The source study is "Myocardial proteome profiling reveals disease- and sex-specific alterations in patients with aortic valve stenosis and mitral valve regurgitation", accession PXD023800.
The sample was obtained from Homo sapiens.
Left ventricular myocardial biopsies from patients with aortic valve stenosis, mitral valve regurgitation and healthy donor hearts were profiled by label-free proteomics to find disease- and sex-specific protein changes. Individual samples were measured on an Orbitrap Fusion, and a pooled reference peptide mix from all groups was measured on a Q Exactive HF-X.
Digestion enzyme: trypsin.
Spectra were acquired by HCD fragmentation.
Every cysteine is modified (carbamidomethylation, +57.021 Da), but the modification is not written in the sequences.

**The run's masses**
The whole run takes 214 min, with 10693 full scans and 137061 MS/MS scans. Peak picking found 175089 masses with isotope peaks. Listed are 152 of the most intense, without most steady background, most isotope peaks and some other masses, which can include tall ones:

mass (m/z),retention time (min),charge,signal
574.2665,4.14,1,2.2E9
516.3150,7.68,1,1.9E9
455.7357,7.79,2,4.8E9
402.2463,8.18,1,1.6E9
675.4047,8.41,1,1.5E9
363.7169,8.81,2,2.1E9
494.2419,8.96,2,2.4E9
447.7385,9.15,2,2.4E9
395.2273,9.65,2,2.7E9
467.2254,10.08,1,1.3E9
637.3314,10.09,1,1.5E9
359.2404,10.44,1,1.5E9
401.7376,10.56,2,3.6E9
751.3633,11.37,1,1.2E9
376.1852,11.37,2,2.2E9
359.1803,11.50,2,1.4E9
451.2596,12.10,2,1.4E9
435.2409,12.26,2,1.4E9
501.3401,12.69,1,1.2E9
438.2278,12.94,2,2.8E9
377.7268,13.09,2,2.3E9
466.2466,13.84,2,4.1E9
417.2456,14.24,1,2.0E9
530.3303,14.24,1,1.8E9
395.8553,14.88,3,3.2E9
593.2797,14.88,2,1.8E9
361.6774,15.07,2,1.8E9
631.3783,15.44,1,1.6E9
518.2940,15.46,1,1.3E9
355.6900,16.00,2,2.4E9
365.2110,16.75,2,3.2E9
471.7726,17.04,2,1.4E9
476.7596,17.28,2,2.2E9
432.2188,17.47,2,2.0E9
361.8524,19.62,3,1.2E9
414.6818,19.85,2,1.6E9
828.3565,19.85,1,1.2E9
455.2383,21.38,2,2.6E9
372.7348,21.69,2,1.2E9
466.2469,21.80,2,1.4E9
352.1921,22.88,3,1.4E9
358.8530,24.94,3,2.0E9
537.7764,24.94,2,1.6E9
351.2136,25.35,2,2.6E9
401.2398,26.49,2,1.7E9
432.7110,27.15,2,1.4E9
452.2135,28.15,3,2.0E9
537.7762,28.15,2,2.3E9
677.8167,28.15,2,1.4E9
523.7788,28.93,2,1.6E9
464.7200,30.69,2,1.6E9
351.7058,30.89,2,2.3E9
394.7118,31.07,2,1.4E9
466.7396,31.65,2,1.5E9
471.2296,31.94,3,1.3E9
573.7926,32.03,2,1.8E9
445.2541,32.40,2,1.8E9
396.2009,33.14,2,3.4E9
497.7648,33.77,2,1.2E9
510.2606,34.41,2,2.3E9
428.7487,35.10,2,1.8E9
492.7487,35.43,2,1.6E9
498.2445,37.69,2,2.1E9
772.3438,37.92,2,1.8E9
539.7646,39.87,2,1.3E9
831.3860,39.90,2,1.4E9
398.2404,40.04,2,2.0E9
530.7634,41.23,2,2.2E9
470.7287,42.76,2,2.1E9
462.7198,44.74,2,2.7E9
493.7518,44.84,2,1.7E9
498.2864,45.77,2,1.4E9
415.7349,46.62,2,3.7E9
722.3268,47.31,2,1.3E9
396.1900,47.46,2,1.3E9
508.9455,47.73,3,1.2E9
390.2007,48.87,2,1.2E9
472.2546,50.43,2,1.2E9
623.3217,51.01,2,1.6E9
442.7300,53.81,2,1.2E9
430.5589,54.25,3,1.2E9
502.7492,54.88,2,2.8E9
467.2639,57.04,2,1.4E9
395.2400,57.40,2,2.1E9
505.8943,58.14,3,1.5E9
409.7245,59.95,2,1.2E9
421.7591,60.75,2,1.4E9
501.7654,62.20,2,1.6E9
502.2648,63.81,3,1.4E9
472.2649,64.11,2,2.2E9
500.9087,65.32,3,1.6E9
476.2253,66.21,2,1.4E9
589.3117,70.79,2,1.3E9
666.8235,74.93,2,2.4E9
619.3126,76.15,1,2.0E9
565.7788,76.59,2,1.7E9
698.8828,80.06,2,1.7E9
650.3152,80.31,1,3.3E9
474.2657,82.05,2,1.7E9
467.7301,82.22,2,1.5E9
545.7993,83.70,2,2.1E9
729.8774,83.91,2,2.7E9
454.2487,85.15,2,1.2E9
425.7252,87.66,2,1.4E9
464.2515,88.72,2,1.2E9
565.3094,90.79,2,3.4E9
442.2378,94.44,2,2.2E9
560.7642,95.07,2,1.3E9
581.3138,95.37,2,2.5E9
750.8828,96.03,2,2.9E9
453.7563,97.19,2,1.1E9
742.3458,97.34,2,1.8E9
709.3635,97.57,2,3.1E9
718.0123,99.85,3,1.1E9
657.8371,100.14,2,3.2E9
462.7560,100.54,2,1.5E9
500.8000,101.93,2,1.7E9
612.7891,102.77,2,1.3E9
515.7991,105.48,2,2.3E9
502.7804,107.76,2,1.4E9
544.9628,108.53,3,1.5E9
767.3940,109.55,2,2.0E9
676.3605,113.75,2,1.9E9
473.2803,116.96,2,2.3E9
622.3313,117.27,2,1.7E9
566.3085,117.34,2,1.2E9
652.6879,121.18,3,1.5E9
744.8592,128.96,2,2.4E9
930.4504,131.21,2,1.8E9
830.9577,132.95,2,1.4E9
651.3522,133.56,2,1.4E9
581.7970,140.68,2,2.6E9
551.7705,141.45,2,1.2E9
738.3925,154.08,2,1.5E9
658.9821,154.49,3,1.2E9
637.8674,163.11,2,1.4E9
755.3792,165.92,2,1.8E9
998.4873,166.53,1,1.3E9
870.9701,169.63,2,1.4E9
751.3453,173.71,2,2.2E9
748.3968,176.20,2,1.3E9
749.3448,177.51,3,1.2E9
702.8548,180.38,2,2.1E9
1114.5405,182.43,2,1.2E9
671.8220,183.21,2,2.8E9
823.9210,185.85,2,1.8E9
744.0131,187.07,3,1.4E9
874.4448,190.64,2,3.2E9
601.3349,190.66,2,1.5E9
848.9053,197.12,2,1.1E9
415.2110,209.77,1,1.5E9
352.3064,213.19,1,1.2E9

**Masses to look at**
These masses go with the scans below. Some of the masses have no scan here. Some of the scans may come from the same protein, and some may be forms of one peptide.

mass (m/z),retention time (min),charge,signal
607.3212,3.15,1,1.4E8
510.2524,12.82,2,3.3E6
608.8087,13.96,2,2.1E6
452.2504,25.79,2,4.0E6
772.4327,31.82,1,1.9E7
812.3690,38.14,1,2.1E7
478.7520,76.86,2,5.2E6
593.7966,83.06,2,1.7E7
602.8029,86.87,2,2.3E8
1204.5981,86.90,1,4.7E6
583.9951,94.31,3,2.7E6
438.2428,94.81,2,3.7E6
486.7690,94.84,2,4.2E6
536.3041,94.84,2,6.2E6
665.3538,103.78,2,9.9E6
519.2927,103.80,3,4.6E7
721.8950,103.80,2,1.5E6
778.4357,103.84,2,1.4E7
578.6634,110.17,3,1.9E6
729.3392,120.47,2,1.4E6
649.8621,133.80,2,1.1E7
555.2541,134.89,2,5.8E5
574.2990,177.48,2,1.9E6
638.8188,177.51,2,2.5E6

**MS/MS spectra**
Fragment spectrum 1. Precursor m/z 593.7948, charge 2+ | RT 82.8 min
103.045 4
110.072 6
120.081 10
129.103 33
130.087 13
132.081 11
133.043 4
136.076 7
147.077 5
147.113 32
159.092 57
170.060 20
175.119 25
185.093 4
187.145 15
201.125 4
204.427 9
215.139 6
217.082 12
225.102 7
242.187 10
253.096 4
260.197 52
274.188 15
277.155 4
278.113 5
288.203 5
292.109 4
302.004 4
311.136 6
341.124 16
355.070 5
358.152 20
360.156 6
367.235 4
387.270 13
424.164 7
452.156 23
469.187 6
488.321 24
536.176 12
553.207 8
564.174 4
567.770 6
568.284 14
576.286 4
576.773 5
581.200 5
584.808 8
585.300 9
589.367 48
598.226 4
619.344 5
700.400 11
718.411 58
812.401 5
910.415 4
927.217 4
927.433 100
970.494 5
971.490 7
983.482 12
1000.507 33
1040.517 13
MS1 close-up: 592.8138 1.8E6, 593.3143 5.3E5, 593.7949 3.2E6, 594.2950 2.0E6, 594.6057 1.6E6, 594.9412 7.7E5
Fragment annotation: {"159.092": "imm. W", "175.119": "y1", "274.188": "y2", "341.124": "b3", "387.270": "y3", "452.156": "b4-NH3", "469.187": "b4", "488.321": "y4", "581.200": "b5-NH3", "589.367": "y5", "598.226": "b5", "700.400": "y6-H2O", "718.411": "y6", "983.482": "y9-NH3", "1000.507": "y9"}
Possible identities:
1. WD(-18.01)GQETTLVR	0.90

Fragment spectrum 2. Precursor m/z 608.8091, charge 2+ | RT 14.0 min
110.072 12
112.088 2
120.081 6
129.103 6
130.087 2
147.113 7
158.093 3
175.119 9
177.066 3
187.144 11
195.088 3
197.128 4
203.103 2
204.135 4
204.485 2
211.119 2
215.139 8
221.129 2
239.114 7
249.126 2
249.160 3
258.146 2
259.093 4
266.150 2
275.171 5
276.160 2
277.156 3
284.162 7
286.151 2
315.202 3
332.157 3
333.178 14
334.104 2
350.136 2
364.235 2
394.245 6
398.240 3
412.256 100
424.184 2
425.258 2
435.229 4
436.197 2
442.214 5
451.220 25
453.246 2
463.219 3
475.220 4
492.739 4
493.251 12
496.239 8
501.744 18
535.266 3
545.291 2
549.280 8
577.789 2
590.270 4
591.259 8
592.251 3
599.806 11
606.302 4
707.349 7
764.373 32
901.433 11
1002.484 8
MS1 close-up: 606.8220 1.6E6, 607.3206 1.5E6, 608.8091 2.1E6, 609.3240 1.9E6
Fragment annotation: {"110.072": "imm. H", "112.088": "imm. R-NH3", "158.093": "y1-NH3", "175.119": "y1", "187.144": "a2", "195.088": "int(HG)", "197.128": "b2-H2O", "211.119": "int(TH-CO)", "215.139": "b2", "239.114": "int(TH)", "436.197": "y3", "442.214": "y8-H2O²⁺", "451.220": "y8²⁺", "453.246": "b4", "492.739": "y9-H2O²⁺", "501.744": "y9²⁺", "535.266": "y4", "549.280": "y10-H2O²⁺", "599.806": "precursor-H2O²⁺", "606.302": "y5", "707.349": "y6", "764.373": "y7", "901.433": "y8", "1002.484": "y9"}
Possible identities:
1. TLTHGTAVCTR	0.99

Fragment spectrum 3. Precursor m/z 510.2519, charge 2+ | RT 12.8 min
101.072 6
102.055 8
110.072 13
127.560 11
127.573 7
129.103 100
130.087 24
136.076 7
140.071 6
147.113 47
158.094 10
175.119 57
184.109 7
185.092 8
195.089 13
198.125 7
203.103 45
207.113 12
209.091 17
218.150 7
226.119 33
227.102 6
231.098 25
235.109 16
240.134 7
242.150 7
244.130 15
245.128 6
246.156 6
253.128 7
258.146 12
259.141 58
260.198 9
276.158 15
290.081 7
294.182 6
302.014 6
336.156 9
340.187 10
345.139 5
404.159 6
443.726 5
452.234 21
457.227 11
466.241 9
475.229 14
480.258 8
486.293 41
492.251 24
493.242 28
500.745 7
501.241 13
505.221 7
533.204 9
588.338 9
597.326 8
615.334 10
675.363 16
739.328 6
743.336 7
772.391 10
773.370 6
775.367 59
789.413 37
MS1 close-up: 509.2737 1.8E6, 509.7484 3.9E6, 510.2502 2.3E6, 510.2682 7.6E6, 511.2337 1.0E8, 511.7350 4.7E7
Fragment annotation: {"102.055": "imm. E", "129.103": "y1-H2O", "130.087": "y1-NH3", "147.113": "y1", "226.119": "b2-H2O", "227.102": "b2-NH3", "244.130": "b2", "258.146": "y2-H2O", "276.158": "y2", "340.187": "int(EPL)", "404.159": "b3", "443.726": "y7-NH3²⁺", "452.234": "y7²⁺", "486.293": "y4", "500.745": "precursor-H2O²⁺", "501.241": "precursor-NH3²⁺", "533.204": "b4", "597.326": "y5-H2O", "615.334": "y5", "743.336": "b6", "775.367": "y6"}
Possible identities:
1. DKCEPLEK with an M+1 precursor	0.90
2. TENSGEALAK	0.05

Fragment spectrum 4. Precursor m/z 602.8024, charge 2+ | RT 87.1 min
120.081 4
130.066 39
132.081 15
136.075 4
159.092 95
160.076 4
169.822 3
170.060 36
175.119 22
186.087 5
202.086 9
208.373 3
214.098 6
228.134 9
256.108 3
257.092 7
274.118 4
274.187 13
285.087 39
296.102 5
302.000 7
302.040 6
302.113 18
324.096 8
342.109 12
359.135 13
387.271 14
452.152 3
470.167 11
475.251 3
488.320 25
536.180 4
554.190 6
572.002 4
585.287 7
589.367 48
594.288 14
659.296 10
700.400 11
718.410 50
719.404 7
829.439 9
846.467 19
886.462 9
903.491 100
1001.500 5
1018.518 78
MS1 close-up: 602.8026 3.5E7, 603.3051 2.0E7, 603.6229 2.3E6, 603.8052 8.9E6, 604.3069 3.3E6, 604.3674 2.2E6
Relative to scan 1, this peptide measures about 18.02 Da heavier. The peaks in common include that scan's y1, y2, y3, y4, y5 and y6. Shifted by that mass: scan 1's b3 to 359.135, y9 to 1018.518.
Fragment annotation: {"159.092": "imm. W", "175.119": "y1", "186.087": "int(GQ)", "274.118": "a2", "274.187": "y2", "302.113": "b2", "359.135": "b3", "387.271": "y3", "470.167": "b4-NH3", "488.320": "y4", "589.367": "y5", "594.288": "precursor-NH3²⁺", "700.400": "y6-H2O", "718.410": "y6", "829.439": "y7-NH3", "846.467": "y7", "886.462": "y8-NH3", "903.491": "y8", "1001.500": "y9-NH3", "1018.518": "y9"}
Possible identities:
1. WDGQETTLVR	0.99

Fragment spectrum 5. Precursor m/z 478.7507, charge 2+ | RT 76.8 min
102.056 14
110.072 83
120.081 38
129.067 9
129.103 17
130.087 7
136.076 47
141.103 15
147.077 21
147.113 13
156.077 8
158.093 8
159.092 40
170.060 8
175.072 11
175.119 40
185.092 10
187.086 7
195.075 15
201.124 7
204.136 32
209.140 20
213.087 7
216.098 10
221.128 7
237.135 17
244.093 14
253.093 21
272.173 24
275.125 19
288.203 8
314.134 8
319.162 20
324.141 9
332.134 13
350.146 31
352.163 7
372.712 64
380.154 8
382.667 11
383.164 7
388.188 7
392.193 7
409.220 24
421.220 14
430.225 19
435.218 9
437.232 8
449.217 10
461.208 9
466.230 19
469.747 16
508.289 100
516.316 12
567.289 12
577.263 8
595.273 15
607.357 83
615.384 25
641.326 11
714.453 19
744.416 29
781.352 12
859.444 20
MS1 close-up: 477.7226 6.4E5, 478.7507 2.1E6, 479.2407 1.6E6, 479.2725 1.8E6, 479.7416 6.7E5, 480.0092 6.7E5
Fragment annotation: {"110.072": "imm. H", "136.076": "imm. Y", "158.093": "y1-NH3", "175.119": "y1", "185.092": "a2", "195.075": "b2-H2O", "209.140": "int(HV-CO)", "213.087": "b2", "237.135": "int(HV)", "253.093": "int(DH)", "332.134": "b3-H2O", "350.146": "b3", "352.163": "int(DHV)", "372.712": "y6²⁺", "392.193": "y3-NH3", "409.220": "y3", "421.220": "y7-H2O²⁺", "430.225": "y7²⁺", "449.217": "b4", "469.747": "precursor-H2O²⁺", "508.289": "y4", "607.357": "y5", "744.416": "y6", "859.444": "y7"}
Possible identities:
1. PDHVVYAR	0.99

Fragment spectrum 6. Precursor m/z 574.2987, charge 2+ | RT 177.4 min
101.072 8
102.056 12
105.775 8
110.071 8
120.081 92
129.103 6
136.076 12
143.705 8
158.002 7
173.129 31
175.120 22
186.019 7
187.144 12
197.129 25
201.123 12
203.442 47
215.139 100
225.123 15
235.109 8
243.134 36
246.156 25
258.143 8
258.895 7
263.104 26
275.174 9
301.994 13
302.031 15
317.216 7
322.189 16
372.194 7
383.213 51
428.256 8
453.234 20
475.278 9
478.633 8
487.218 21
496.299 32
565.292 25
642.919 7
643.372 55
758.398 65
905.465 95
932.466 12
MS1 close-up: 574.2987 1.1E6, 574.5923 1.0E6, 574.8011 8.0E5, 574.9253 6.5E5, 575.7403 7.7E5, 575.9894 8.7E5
Fragment annotation: {"102.056": "a1", "110.071": "imm. H", "120.081": "imm. F", "175.120": "y1", "215.139": "a2", "225.123": "b2-H2O", "235.109": "int(FD-CO)", "243.134": "b2", "246.156": "y2", "263.104": "int(FD)", "322.189": "y5²⁺", "372.194": "b3-H2O", "383.213": "y3", "453.234": "y7²⁺", "487.218": "b4-H2O", "496.299": "y4", "565.292": "precursor-H2O²⁺", "643.372": "y5", "758.398": "y6", "905.465": "y7"}
Possible identities:
1. ELFDFLHAR	0.99

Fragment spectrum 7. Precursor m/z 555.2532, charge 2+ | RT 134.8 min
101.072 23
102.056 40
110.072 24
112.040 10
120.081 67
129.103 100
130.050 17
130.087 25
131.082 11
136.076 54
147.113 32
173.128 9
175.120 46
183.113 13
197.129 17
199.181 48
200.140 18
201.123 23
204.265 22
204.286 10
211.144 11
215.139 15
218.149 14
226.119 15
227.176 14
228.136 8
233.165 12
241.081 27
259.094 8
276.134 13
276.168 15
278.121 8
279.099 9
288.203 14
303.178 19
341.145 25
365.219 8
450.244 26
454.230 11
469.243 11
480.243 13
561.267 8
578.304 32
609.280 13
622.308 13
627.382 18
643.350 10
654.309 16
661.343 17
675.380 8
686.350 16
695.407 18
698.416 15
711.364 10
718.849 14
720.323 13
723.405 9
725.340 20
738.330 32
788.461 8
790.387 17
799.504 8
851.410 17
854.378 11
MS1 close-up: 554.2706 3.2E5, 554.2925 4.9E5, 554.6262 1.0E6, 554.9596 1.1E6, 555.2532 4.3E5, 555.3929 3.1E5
Fragment annotation: {"102.056": "a1", "120.081": "imm. F", "129.103": "y1-H2O", "130.050": "b1", "130.087": "y1-NH3", "147.113": "y1", "200.140": "y2-H2O", "201.123": "y2-NH3", "218.149": "y2", "241.081": "b2-H2O", "259.094": "b2", "365.219": "y3", "480.243": "y4", "609.280": "y5", "720.323": "y6-H2O", "738.330": "y6", "851.410": "y7"}
Possible identities:
1. (+42.01)-SELEEDFAK	0.99
Likely also present: LLKPQDLEM(+15.99)QFQR, 3+, precursor 554.63. Ions: y1 175.120, b2 227.176, y2 303.178, y3 450.244, y4 578.304, b6 695.407, y5 725.340, y6 854.378

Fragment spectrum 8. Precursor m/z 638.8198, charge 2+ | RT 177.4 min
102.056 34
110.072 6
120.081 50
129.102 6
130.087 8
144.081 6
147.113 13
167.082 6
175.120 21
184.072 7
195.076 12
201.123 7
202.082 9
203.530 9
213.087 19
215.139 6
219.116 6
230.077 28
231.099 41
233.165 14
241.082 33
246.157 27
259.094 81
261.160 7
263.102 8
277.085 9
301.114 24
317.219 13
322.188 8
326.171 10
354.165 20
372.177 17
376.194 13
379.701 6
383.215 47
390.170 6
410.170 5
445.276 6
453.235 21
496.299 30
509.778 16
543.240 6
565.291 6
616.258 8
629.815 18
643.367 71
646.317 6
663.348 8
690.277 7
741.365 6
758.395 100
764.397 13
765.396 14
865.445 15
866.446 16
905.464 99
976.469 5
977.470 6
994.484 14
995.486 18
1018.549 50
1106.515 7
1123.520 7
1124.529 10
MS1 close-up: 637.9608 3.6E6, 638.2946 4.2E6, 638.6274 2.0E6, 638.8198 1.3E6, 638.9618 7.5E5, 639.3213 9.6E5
Compared with scan 6, the neutral mass is about 129.04 Da heavier. The two peak together, so the shorter may have broken off the longer in the ion source. The peaks in common include scan 6's y2, y3, y4, y5, y5²⁺, y6, y7 and y7²⁺. Shifted by that mass: scan 6's b2 to 372.177 (b3 here).
Fragment annotation: {"102.056": "a1", "110.072": "imm. H", "120.081": "imm. F", "175.120": "y1", "231.099": "a2", "233.165": "int(LF-CO)", "241.082": "b2-H2O", "246.157": "y2", "259.094": "b2", "261.160": "int(LF)", "263.102": "int(FD)", "322.188": "y5²⁺", "354.165": "b3-H2O", "372.177": "b3", "379.701": "y6²⁺", "383.215": "y3", "410.170": "int(FDF)", "453.235": "y7²⁺", "496.299": "y4", "509.778": "y8²⁺", "565.291": "y9-H2O²⁺", "616.258": "b5-H2O", "629.815": "precursor-H2O²⁺", "643.367": "y5", "741.365": "y6-NH3", "758.395": "y6", "905.464": "y7", "1018.549": "y8"}
Possible identities:
1. EELFDFLHAR	0.99

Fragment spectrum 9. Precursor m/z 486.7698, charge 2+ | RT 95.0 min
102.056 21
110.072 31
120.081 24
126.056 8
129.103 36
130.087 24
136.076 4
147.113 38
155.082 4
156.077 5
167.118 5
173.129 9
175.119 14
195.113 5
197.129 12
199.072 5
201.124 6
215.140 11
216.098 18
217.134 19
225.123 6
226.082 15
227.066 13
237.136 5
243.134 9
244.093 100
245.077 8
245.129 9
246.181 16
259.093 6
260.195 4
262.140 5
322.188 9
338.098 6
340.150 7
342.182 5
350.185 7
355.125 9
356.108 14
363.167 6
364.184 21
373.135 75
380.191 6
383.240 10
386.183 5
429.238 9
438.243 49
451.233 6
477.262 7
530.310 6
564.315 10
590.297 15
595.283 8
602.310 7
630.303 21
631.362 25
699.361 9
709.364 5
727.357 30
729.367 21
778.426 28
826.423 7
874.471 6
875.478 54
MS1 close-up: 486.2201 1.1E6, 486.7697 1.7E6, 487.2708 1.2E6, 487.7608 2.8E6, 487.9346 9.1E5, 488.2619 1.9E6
Fragment annotation: {"110.072": "imm. H", "120.081": "imm. F", "129.103": "y1-H2O", "130.087": "y1-NH3", "147.113": "y1", "167.118": "a2", "195.113": "b2", "217.134": "int(PF-CO)", "237.136": "int(HV)", "245.129": "int(PF)", "246.181": "y2", "342.182": "b3", "364.184": "b6²⁺", "383.240": "y3", "386.183": "int(TFH)", "429.238": "y7-H2O²⁺", "438.243": "y7²⁺", "530.310": "y4", "590.297": "b5", "630.303": "int(PFTFH)", "631.362": "y5", "699.361": "a6", "727.357": "b6", "778.426": "y6", "826.423": "b7", "875.478": "y7"}
Possible identities:
1. PPFTFHVK	0.99

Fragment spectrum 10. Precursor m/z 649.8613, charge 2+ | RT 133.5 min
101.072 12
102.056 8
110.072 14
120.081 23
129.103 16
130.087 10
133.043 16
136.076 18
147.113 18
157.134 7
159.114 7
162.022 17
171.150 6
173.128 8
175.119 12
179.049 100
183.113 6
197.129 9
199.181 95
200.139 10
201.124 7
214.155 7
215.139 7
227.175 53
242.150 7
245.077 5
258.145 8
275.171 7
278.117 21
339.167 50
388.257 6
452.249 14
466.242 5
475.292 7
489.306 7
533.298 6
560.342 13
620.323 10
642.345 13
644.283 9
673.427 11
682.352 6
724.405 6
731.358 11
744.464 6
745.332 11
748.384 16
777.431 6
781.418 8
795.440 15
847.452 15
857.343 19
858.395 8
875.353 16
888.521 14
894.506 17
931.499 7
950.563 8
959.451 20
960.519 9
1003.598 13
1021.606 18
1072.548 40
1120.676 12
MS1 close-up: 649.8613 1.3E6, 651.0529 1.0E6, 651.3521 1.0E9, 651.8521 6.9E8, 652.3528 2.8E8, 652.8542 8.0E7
Fragment annotation: {"110.072": "imm. H", "133.043": "imm. C(cam)", "179.049": "y1", "197.129": "int(LT-H2O)", "199.181": "a2", "215.139": "int(LT)", "227.175": "b2", "278.117": "y2", "644.283": "y6", "745.332": "y7", "950.563": "b9", "1003.598": "b10-H2O", "1021.606": "b10", "1072.548": "y10", "1120.676": "b11"}
Possible identities:
1. LILTLTHGTAVC	0.99

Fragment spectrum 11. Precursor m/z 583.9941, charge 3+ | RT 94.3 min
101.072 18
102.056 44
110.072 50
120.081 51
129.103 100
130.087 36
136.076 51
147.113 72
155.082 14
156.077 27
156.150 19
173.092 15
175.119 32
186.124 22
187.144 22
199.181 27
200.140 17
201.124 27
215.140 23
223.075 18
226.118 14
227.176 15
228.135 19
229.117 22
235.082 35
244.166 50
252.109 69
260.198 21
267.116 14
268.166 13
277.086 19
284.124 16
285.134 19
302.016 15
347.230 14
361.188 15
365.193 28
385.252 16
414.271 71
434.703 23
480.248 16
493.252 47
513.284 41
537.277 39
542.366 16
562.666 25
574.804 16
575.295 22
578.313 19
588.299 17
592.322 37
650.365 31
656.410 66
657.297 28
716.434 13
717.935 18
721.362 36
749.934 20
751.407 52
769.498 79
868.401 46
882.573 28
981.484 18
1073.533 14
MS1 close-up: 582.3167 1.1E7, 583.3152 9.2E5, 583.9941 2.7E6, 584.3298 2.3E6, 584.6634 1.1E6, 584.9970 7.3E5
Fragment annotation: {"101.072": "imm. Q", "102.056": "imm. E", "110.072": "imm. H", "129.103": "y1-H2O", "130.087": "y1-NH3", "147.113": "y1", "155.082": "int(PG)", "199.181": "int(IL-CO)", "200.140": "int(QV-CO)", "201.124": "int(VE-CO)", "227.176": "int(IL)", "228.135": "int(QV)", "229.117": "int(VE)", "235.082": "b2-NH3", "252.109": "b2", "260.198": "y2", "268.166": "int(PGL)", "277.086": "int(EM(+15.99))", "361.188": "b6²⁺", "365.193": "b3", "385.252": "y7²⁺", "414.271": "y4", "434.703": "b7²⁺", "493.252": "b4", "542.366": "y5", "562.666": "precursor-CH4SO³⁺", "575.295": "b5-NH3", "578.313": "precursor-NH3³⁺", "592.322": "b5", "656.410": "y6", "717.935": "y13-CH4SO²⁺", "721.362": "b6", "749.934": "y13²⁺", "769.498": "y7", "868.401": "b7", "882.573": "y8", "981.484": "b8"}
Possible identities:
1. NHLQVEM(+15.99)ILNKPGLK	0.99

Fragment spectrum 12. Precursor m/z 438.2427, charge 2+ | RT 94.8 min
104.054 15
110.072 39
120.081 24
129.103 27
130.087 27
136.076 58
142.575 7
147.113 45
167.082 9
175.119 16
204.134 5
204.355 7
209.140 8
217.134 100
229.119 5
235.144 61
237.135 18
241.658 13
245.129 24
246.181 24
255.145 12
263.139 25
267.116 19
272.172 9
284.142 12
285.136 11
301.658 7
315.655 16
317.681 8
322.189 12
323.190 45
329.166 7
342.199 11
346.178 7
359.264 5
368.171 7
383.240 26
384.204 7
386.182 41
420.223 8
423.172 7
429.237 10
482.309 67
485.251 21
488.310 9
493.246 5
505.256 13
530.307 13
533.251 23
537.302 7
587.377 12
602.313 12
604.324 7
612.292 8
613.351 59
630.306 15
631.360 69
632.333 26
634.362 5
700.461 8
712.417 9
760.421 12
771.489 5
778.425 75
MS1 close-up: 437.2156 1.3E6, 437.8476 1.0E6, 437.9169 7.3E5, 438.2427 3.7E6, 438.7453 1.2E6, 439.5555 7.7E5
Relative to scan 9, this peptide measures about 97.05 Da lighter. The two peak together, so the shorter may have broken off the longer in the ion source. Recurring here: scan 9's y1, y2, y3, y4, y5 and y6. Shifted by that mass, divided by the ion's charge: that scan's b3 to 245.129 (b2 here), b5 to 493.246 (b4 here), b6 to 630.306 (b5 here), b6²⁺ to 315.655 (b5²⁺ here).
Fragment annotation: {"110.072": "imm. H", "120.081": "imm. F", "129.103": "y1-H2O", "130.087": "y1-NH3", "147.113": "y1", "209.140": "int(HV-CO)", "217.134": "a2", "237.135": "int(HV)", "245.129": "b2", "246.181": "y2", "285.136": "int(FH)", "315.655": "b5²⁺", "346.178": "b3", "368.171": "int(TFH-H2O)", "383.240": "y3", "384.204": "int(FHV)", "386.182": "int(TFH)", "429.237": "precursor-H2O²⁺", "485.251": "int(TFHV)", "493.246": "b4", "530.307": "y4", "533.251": "int(FTFH)", "602.313": "a5", "612.292": "b5-H2O", "613.351": "y5-H2O", "630.306": "b5", "631.360": "y5", "760.421": "y6-H2O", "778.425": "y6"}
Possible identities:
1. PFTFHVK	0.99

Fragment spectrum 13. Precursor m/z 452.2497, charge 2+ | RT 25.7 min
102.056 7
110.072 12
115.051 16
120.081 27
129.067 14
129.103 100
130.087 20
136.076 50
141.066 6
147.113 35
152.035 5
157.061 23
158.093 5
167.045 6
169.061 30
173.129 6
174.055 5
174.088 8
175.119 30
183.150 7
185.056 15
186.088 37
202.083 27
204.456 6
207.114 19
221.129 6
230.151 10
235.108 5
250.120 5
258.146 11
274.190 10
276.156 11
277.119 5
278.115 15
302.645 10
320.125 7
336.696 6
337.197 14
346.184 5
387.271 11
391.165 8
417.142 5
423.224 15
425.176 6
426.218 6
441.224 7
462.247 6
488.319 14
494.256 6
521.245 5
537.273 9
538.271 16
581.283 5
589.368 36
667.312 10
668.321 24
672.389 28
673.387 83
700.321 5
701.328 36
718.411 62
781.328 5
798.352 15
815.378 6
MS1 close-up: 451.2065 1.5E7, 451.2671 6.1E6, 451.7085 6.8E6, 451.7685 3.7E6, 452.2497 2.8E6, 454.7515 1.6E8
Relative to scan 4, this peptide measures about 301.11 Da lighter. Recurring here: scan 4's y1, y2, y3, y4, y5 and y6.
Fragment annotation: {"102.056": "imm. E", "158.093": "a2", "169.061": "b2-NH3", "175.119": "y1", "186.088": "b2", "274.190": "y2", "387.271": "y3", "488.319": "y4", "589.368": "y5", "718.411": "y6"}
Possible identities:
1. GQETTLVR	0.99

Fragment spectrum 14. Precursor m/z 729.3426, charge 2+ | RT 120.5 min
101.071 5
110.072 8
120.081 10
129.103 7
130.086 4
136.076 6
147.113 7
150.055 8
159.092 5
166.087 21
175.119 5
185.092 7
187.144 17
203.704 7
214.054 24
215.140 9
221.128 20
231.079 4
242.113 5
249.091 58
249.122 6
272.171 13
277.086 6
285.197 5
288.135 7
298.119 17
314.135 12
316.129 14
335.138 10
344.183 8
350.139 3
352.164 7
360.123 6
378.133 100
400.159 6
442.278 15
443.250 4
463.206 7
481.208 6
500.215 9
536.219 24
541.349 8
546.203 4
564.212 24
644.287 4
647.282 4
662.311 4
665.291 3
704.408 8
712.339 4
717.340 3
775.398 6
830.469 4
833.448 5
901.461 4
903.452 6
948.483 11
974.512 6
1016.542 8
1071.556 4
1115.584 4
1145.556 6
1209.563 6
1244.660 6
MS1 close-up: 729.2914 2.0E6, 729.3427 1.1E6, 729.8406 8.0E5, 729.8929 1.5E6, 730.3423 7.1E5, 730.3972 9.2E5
Fragment annotation: {"120.081": "imm. F", "136.076": "imm. Y", "175.119": "y1", "221.128": "a2", "249.122": "b2", "272.171": "y2", "442.278": "y4", "541.349": "y5", "704.408": "y6", "833.448": "y7", "948.483": "y8", "1145.556": "y10-CH4SO", "1209.563": "y10"}
Possible identities:
1. TFNM(+15.99)DEYVGLPR	0.99
Likely also present: TIEVLQLQDQGSK, 2+, precursor 729.89. Ions: y1 147.113, b2 215.140, b3 344.183, b4 443.250, y6 662.311, y7 775.398, y8 903.452, y9 1016.542

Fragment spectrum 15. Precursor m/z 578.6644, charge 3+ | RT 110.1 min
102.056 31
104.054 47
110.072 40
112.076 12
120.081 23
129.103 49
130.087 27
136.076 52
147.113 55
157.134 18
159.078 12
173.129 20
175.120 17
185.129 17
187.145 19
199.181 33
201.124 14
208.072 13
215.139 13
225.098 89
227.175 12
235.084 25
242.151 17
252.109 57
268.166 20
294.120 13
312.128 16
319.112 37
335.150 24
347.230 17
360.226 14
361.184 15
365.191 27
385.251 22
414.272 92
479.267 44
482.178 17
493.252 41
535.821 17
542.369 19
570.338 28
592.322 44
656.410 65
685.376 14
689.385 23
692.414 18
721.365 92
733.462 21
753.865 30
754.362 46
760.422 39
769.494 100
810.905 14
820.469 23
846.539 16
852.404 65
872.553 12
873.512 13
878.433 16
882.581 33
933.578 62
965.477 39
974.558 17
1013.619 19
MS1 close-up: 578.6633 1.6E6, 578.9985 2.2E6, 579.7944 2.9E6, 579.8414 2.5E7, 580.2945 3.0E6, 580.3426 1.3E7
Compared with scan 11, the neutral mass is about 15.99 Da lighter. Recurring here: that scan's b6²⁺, y1, y4, y5, y6, y7, y7²⁺ and y8. Moved by the same mass: scan 11's b7 to 852.404.
Fragment annotation: {"102.056": "imm. E", "104.054": "imm. M", "110.072": "imm. H", "129.103": "y1-H2O", "130.087": "y1-NH3", "147.113": "y1", "199.181": "int(IL-CO)", "227.175": "int(IL)", "235.084": "b2-NH3", "242.151": "int(LQ)", "252.109": "b2", "268.166": "int(PGL)", "361.184": "b6²⁺", "365.191": "b3", "385.251": "y7²⁺", "414.272": "y4", "493.252": "b4", "542.369": "y5", "592.322": "b5", "656.410": "y6", "721.365": "b6", "769.494": "y7", "852.404": "b7", "882.581": "y8", "1013.619": "y9"}
Possible identities:
1. NHLQVEMILNKPGLK	0.99

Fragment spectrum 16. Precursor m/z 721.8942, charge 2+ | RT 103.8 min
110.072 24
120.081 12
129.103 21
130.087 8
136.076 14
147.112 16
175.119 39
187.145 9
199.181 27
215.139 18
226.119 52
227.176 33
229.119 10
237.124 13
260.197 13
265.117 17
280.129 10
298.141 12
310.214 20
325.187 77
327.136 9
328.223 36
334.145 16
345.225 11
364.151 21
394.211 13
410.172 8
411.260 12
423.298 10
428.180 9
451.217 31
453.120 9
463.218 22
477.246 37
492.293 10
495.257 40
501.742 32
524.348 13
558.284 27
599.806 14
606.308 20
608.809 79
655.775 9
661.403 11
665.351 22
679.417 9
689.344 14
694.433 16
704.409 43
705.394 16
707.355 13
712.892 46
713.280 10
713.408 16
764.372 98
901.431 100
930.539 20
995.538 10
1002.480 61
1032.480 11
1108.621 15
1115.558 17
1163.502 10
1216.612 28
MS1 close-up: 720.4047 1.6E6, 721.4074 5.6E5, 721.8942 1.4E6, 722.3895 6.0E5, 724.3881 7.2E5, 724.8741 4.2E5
Against scan 2, this peptide measures about 226.17 Da heavier. Recurring here: scan 2's y1, y5, y6, y7, y8, y8²⁺, y9 and y9²⁺. Shifted by that mass: scan 2's b4 to 679.417 (b6 here).
Fragment annotation: {"110.072": "imm. H", "175.119": "y1", "187.145": "int(LT-CO)", "199.181": "a2", "215.139": "int(LT)", "227.176": "b2", "310.214": "b3-H2O", "328.223": "b3", "423.298": "b4-H2O", "451.217": "y8²⁺", "501.742": "y9²⁺", "524.348": "b5-H2O", "558.284": "y10²⁺", "599.806": "y11-H2O²⁺", "606.308": "y5", "608.809": "y11²⁺", "661.403": "b6-H2O", "665.351": "y12²⁺", "679.417": "b6", "689.344": "y6-H2O", "707.355": "y6", "712.892": "precursor-H2O²⁺", "764.372": "y7", "901.431": "y8", "1002.480": "y9", "1115.558": "y10", "1216.612": "y11"}
Possible identities:
1. ILTLTHGTAVCTR	0.99

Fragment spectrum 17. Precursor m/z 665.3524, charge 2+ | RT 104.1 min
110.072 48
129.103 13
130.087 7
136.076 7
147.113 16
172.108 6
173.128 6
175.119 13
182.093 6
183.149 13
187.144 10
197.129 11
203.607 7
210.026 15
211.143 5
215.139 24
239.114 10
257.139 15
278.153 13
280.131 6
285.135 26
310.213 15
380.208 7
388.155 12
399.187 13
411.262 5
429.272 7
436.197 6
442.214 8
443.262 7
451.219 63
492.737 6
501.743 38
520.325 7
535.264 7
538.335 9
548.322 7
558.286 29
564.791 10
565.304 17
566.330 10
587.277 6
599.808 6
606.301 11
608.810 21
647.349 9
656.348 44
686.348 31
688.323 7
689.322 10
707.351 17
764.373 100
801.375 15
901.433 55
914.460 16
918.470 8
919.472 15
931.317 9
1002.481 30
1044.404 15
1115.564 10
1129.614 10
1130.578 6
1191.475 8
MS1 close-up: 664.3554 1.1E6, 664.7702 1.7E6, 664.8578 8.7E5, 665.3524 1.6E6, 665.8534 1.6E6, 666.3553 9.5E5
Against scan 16, this peptide measures about 113.08 Da lighter. The two peak together, so the shorter may have broken off the longer in the ion source. The peaks in common include that scan's y7, y8, y8²⁺, y9, y9²⁺, y10, y10²⁺ and y11²⁺. Moved by the same mass: that scan's b3 to 215.139 (b2 here), b6 to 566.330 (b5 here).
Fragment annotation: {"110.072": "imm. H", "175.119": "y1", "187.144": "a2", "197.129": "b2-H2O", "215.139": "b2", "239.114": "int(TH)", "310.213": "b3-H2O", "411.262": "b4-H2O", "429.272": "b4", "436.197": "y3", "442.214": "y8-H2O²⁺", "451.219": "y8²⁺", "492.737": "y9-H2O²⁺", "501.743": "y9²⁺", "535.264": "y4", "538.335": "a5", "548.322": "b5-H2O", "558.286": "y10²⁺", "566.330": "b5", "599.808": "y11-H2O²⁺", "606.301": "y5", "608.810": "y11²⁺", "656.348": "precursor-H2O²⁺", "707.351": "y6", "764.373": "y7", "901.433": "y8", "1002.481": "y9", "1115.564": "y10"}
Possible identities:
1. LTLTHGTAVCTR	0.99

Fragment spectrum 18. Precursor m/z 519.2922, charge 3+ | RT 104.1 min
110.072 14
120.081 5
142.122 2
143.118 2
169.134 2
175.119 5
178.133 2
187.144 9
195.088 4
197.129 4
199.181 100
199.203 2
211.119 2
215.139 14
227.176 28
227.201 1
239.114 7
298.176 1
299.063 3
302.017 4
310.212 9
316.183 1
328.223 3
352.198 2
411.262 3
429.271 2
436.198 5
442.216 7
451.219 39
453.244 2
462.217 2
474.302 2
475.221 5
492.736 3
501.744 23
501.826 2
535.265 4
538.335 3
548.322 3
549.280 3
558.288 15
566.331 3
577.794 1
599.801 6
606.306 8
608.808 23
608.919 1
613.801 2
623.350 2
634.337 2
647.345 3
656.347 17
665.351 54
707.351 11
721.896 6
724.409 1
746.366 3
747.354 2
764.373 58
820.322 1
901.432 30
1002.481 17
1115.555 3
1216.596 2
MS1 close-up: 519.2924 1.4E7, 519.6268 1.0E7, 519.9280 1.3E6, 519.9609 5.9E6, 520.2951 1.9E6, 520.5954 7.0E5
Against scan 16, the neutral mass is about 113.08 Da heavier. The two peak together, so the shorter may have broken off the longer in the ion source. Shared peaks include that scan's y8, y8²⁺, y9, y9²⁺, y10, y10²⁺, y11²⁺ and y12²⁺.
Fragment annotation: {"110.072": "imm. H", "175.119": "y1", "187.144": "int(LT-CO)", "195.088": "int(HG)", "197.129": "int(LT-H2O)", "199.181": "a2", "211.119": "int(TH-CO)", "215.139": "int(LT)", "227.176": "b2", "239.114": "int(TH)", "310.212": "int(ILT-H2O)", "328.223": "int(ILT)", "352.198": "int(LTH)", "429.271": "int(LTLT)", "436.198": "y3", "442.216": "y8-H2O²⁺", "451.219": "y8²⁺", "453.244": "int(TLTH)", "492.736": "y9-H2O²⁺", "501.744": "y9²⁺", "535.265": "y4", "549.280": "y10-H2O²⁺", "558.288": "y10²⁺", "599.801": "y11-H2O²⁺", "606.306": "y5", "608.808": "y11²⁺", "656.347": "y12-H2O²⁺", "665.351": "y12²⁺", "707.351": "y6", "721.896": "y13²⁺", "746.366": "y7-H2O", "764.373": "y7", "901.432": "y8", "1002.481": "y9", "1115.555": "y10"}
Possible identities:
1. LILTLTHGTAVCTR	0.99

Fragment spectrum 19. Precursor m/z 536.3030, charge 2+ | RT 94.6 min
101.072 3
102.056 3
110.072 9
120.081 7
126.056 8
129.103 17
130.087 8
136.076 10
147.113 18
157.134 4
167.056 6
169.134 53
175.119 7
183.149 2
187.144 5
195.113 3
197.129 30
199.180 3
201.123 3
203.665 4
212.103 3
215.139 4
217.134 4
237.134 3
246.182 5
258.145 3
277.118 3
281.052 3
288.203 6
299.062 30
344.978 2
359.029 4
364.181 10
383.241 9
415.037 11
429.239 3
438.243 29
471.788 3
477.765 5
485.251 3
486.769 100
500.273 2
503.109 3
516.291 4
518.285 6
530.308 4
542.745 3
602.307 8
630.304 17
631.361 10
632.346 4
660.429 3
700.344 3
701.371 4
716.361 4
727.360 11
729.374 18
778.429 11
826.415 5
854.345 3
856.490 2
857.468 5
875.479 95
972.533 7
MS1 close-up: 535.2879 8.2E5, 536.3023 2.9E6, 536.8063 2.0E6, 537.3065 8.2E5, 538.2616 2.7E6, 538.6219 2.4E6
Against scan 9, the neutral mass is about 99.07 Da heavier. The two peak together, so the shorter may have broken off the longer in the ion source. Shared peaks include scan 9's y1, y2, y3, y4, y5, y6, y7 and y7²⁺.
Fragment annotation: {"110.072": "imm. H", "120.081": "imm. F", "129.103": "y1-H2O", "130.087": "y1-NH3", "147.113": "y1", "169.134": "a2", "195.113": "int(PP)", "197.129": "b2", "237.134": "int(HV)", "246.182": "y2", "383.241": "y3", "429.239": "y7-H2O²⁺", "438.243": "y7²⁺", "477.765": "y8-H2O²⁺", "485.251": "int(TFHV)", "486.769": "y8²⁺", "530.308": "y4", "630.304": "int(PFTFH)", "631.361": "y5", "727.360": "int(PPFTFH)", "729.374": "int(PFTFHV)", "778.429": "y6", "857.468": "y7-H2O", "875.479": "y7", "972.533": "y8"}
Possible identities:
1. VPPFTFHVK	0.99

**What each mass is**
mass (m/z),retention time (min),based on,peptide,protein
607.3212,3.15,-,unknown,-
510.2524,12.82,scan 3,DKCEPLEK with an M+1 precursor,ORM1 (or a close relative)
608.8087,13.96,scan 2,TLTHGTAVCTR,FABP3
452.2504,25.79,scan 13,GQETTLVR,FABP3
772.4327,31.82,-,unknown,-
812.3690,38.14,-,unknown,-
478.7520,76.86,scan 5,PDHVVYAR,CAVIN1
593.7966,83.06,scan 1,WD(-18.01)GQETTLVR,FABP3
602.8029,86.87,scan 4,WDGQETTLVR,FABP3
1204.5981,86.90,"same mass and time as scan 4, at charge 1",WDGQETTLVR,FABP3
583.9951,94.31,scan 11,NHLQVEM(+15.99)ILNKPGLK,AKR1B1
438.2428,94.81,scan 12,PFTFHVK,CAVIN1
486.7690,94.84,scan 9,PPFTFHVK,CAVIN1
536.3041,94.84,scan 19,VPPFTFHVK,CAVIN1
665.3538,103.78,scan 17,LTLTHGTAVCTR,FABP3
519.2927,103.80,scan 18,LILTLTHGTAVCTR,FABP3
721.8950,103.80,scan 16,ILTLTHGTAVCTR,FABP3
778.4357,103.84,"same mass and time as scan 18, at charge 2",LILTLTHGTAVCTR,FABP3
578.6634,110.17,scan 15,NHLQVEMILNKPGLK,AKR1B1
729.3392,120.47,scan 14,TFNM(+15.99)DEYVGLPR,GNPDA1 (or a close relative)
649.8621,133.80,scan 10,LILTLTHGTAVC,FABP3
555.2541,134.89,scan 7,(+42.01)-SELEEDFAK,PRKG1
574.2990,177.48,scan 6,ELFDFLHAR,UQCRH
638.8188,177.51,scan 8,EELFDFLHAR,UQCRH

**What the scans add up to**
- Scans 1, 2, 4, 10, 13, 16, 17 and 18: 7 peptides of Fatty acid-binding protein, heart (FABP3, P05413). These scans cover residues 98-107 and 114-127 of its 133 residues.
- Scans 5, 9, 12 and 19: 4 peptides of Caveolae-associated protein 1 (CAVIN1, Q6NZI2). These scans cover residues 303-310 and 318-326 of its 390 residues.
- Scans 6 and 8: 2 peptides of Cytochrome b-c1 complex subunit 6, mitochondrial (UQCRH, P07919). These scans cover residues 69-78 of its 91 residues.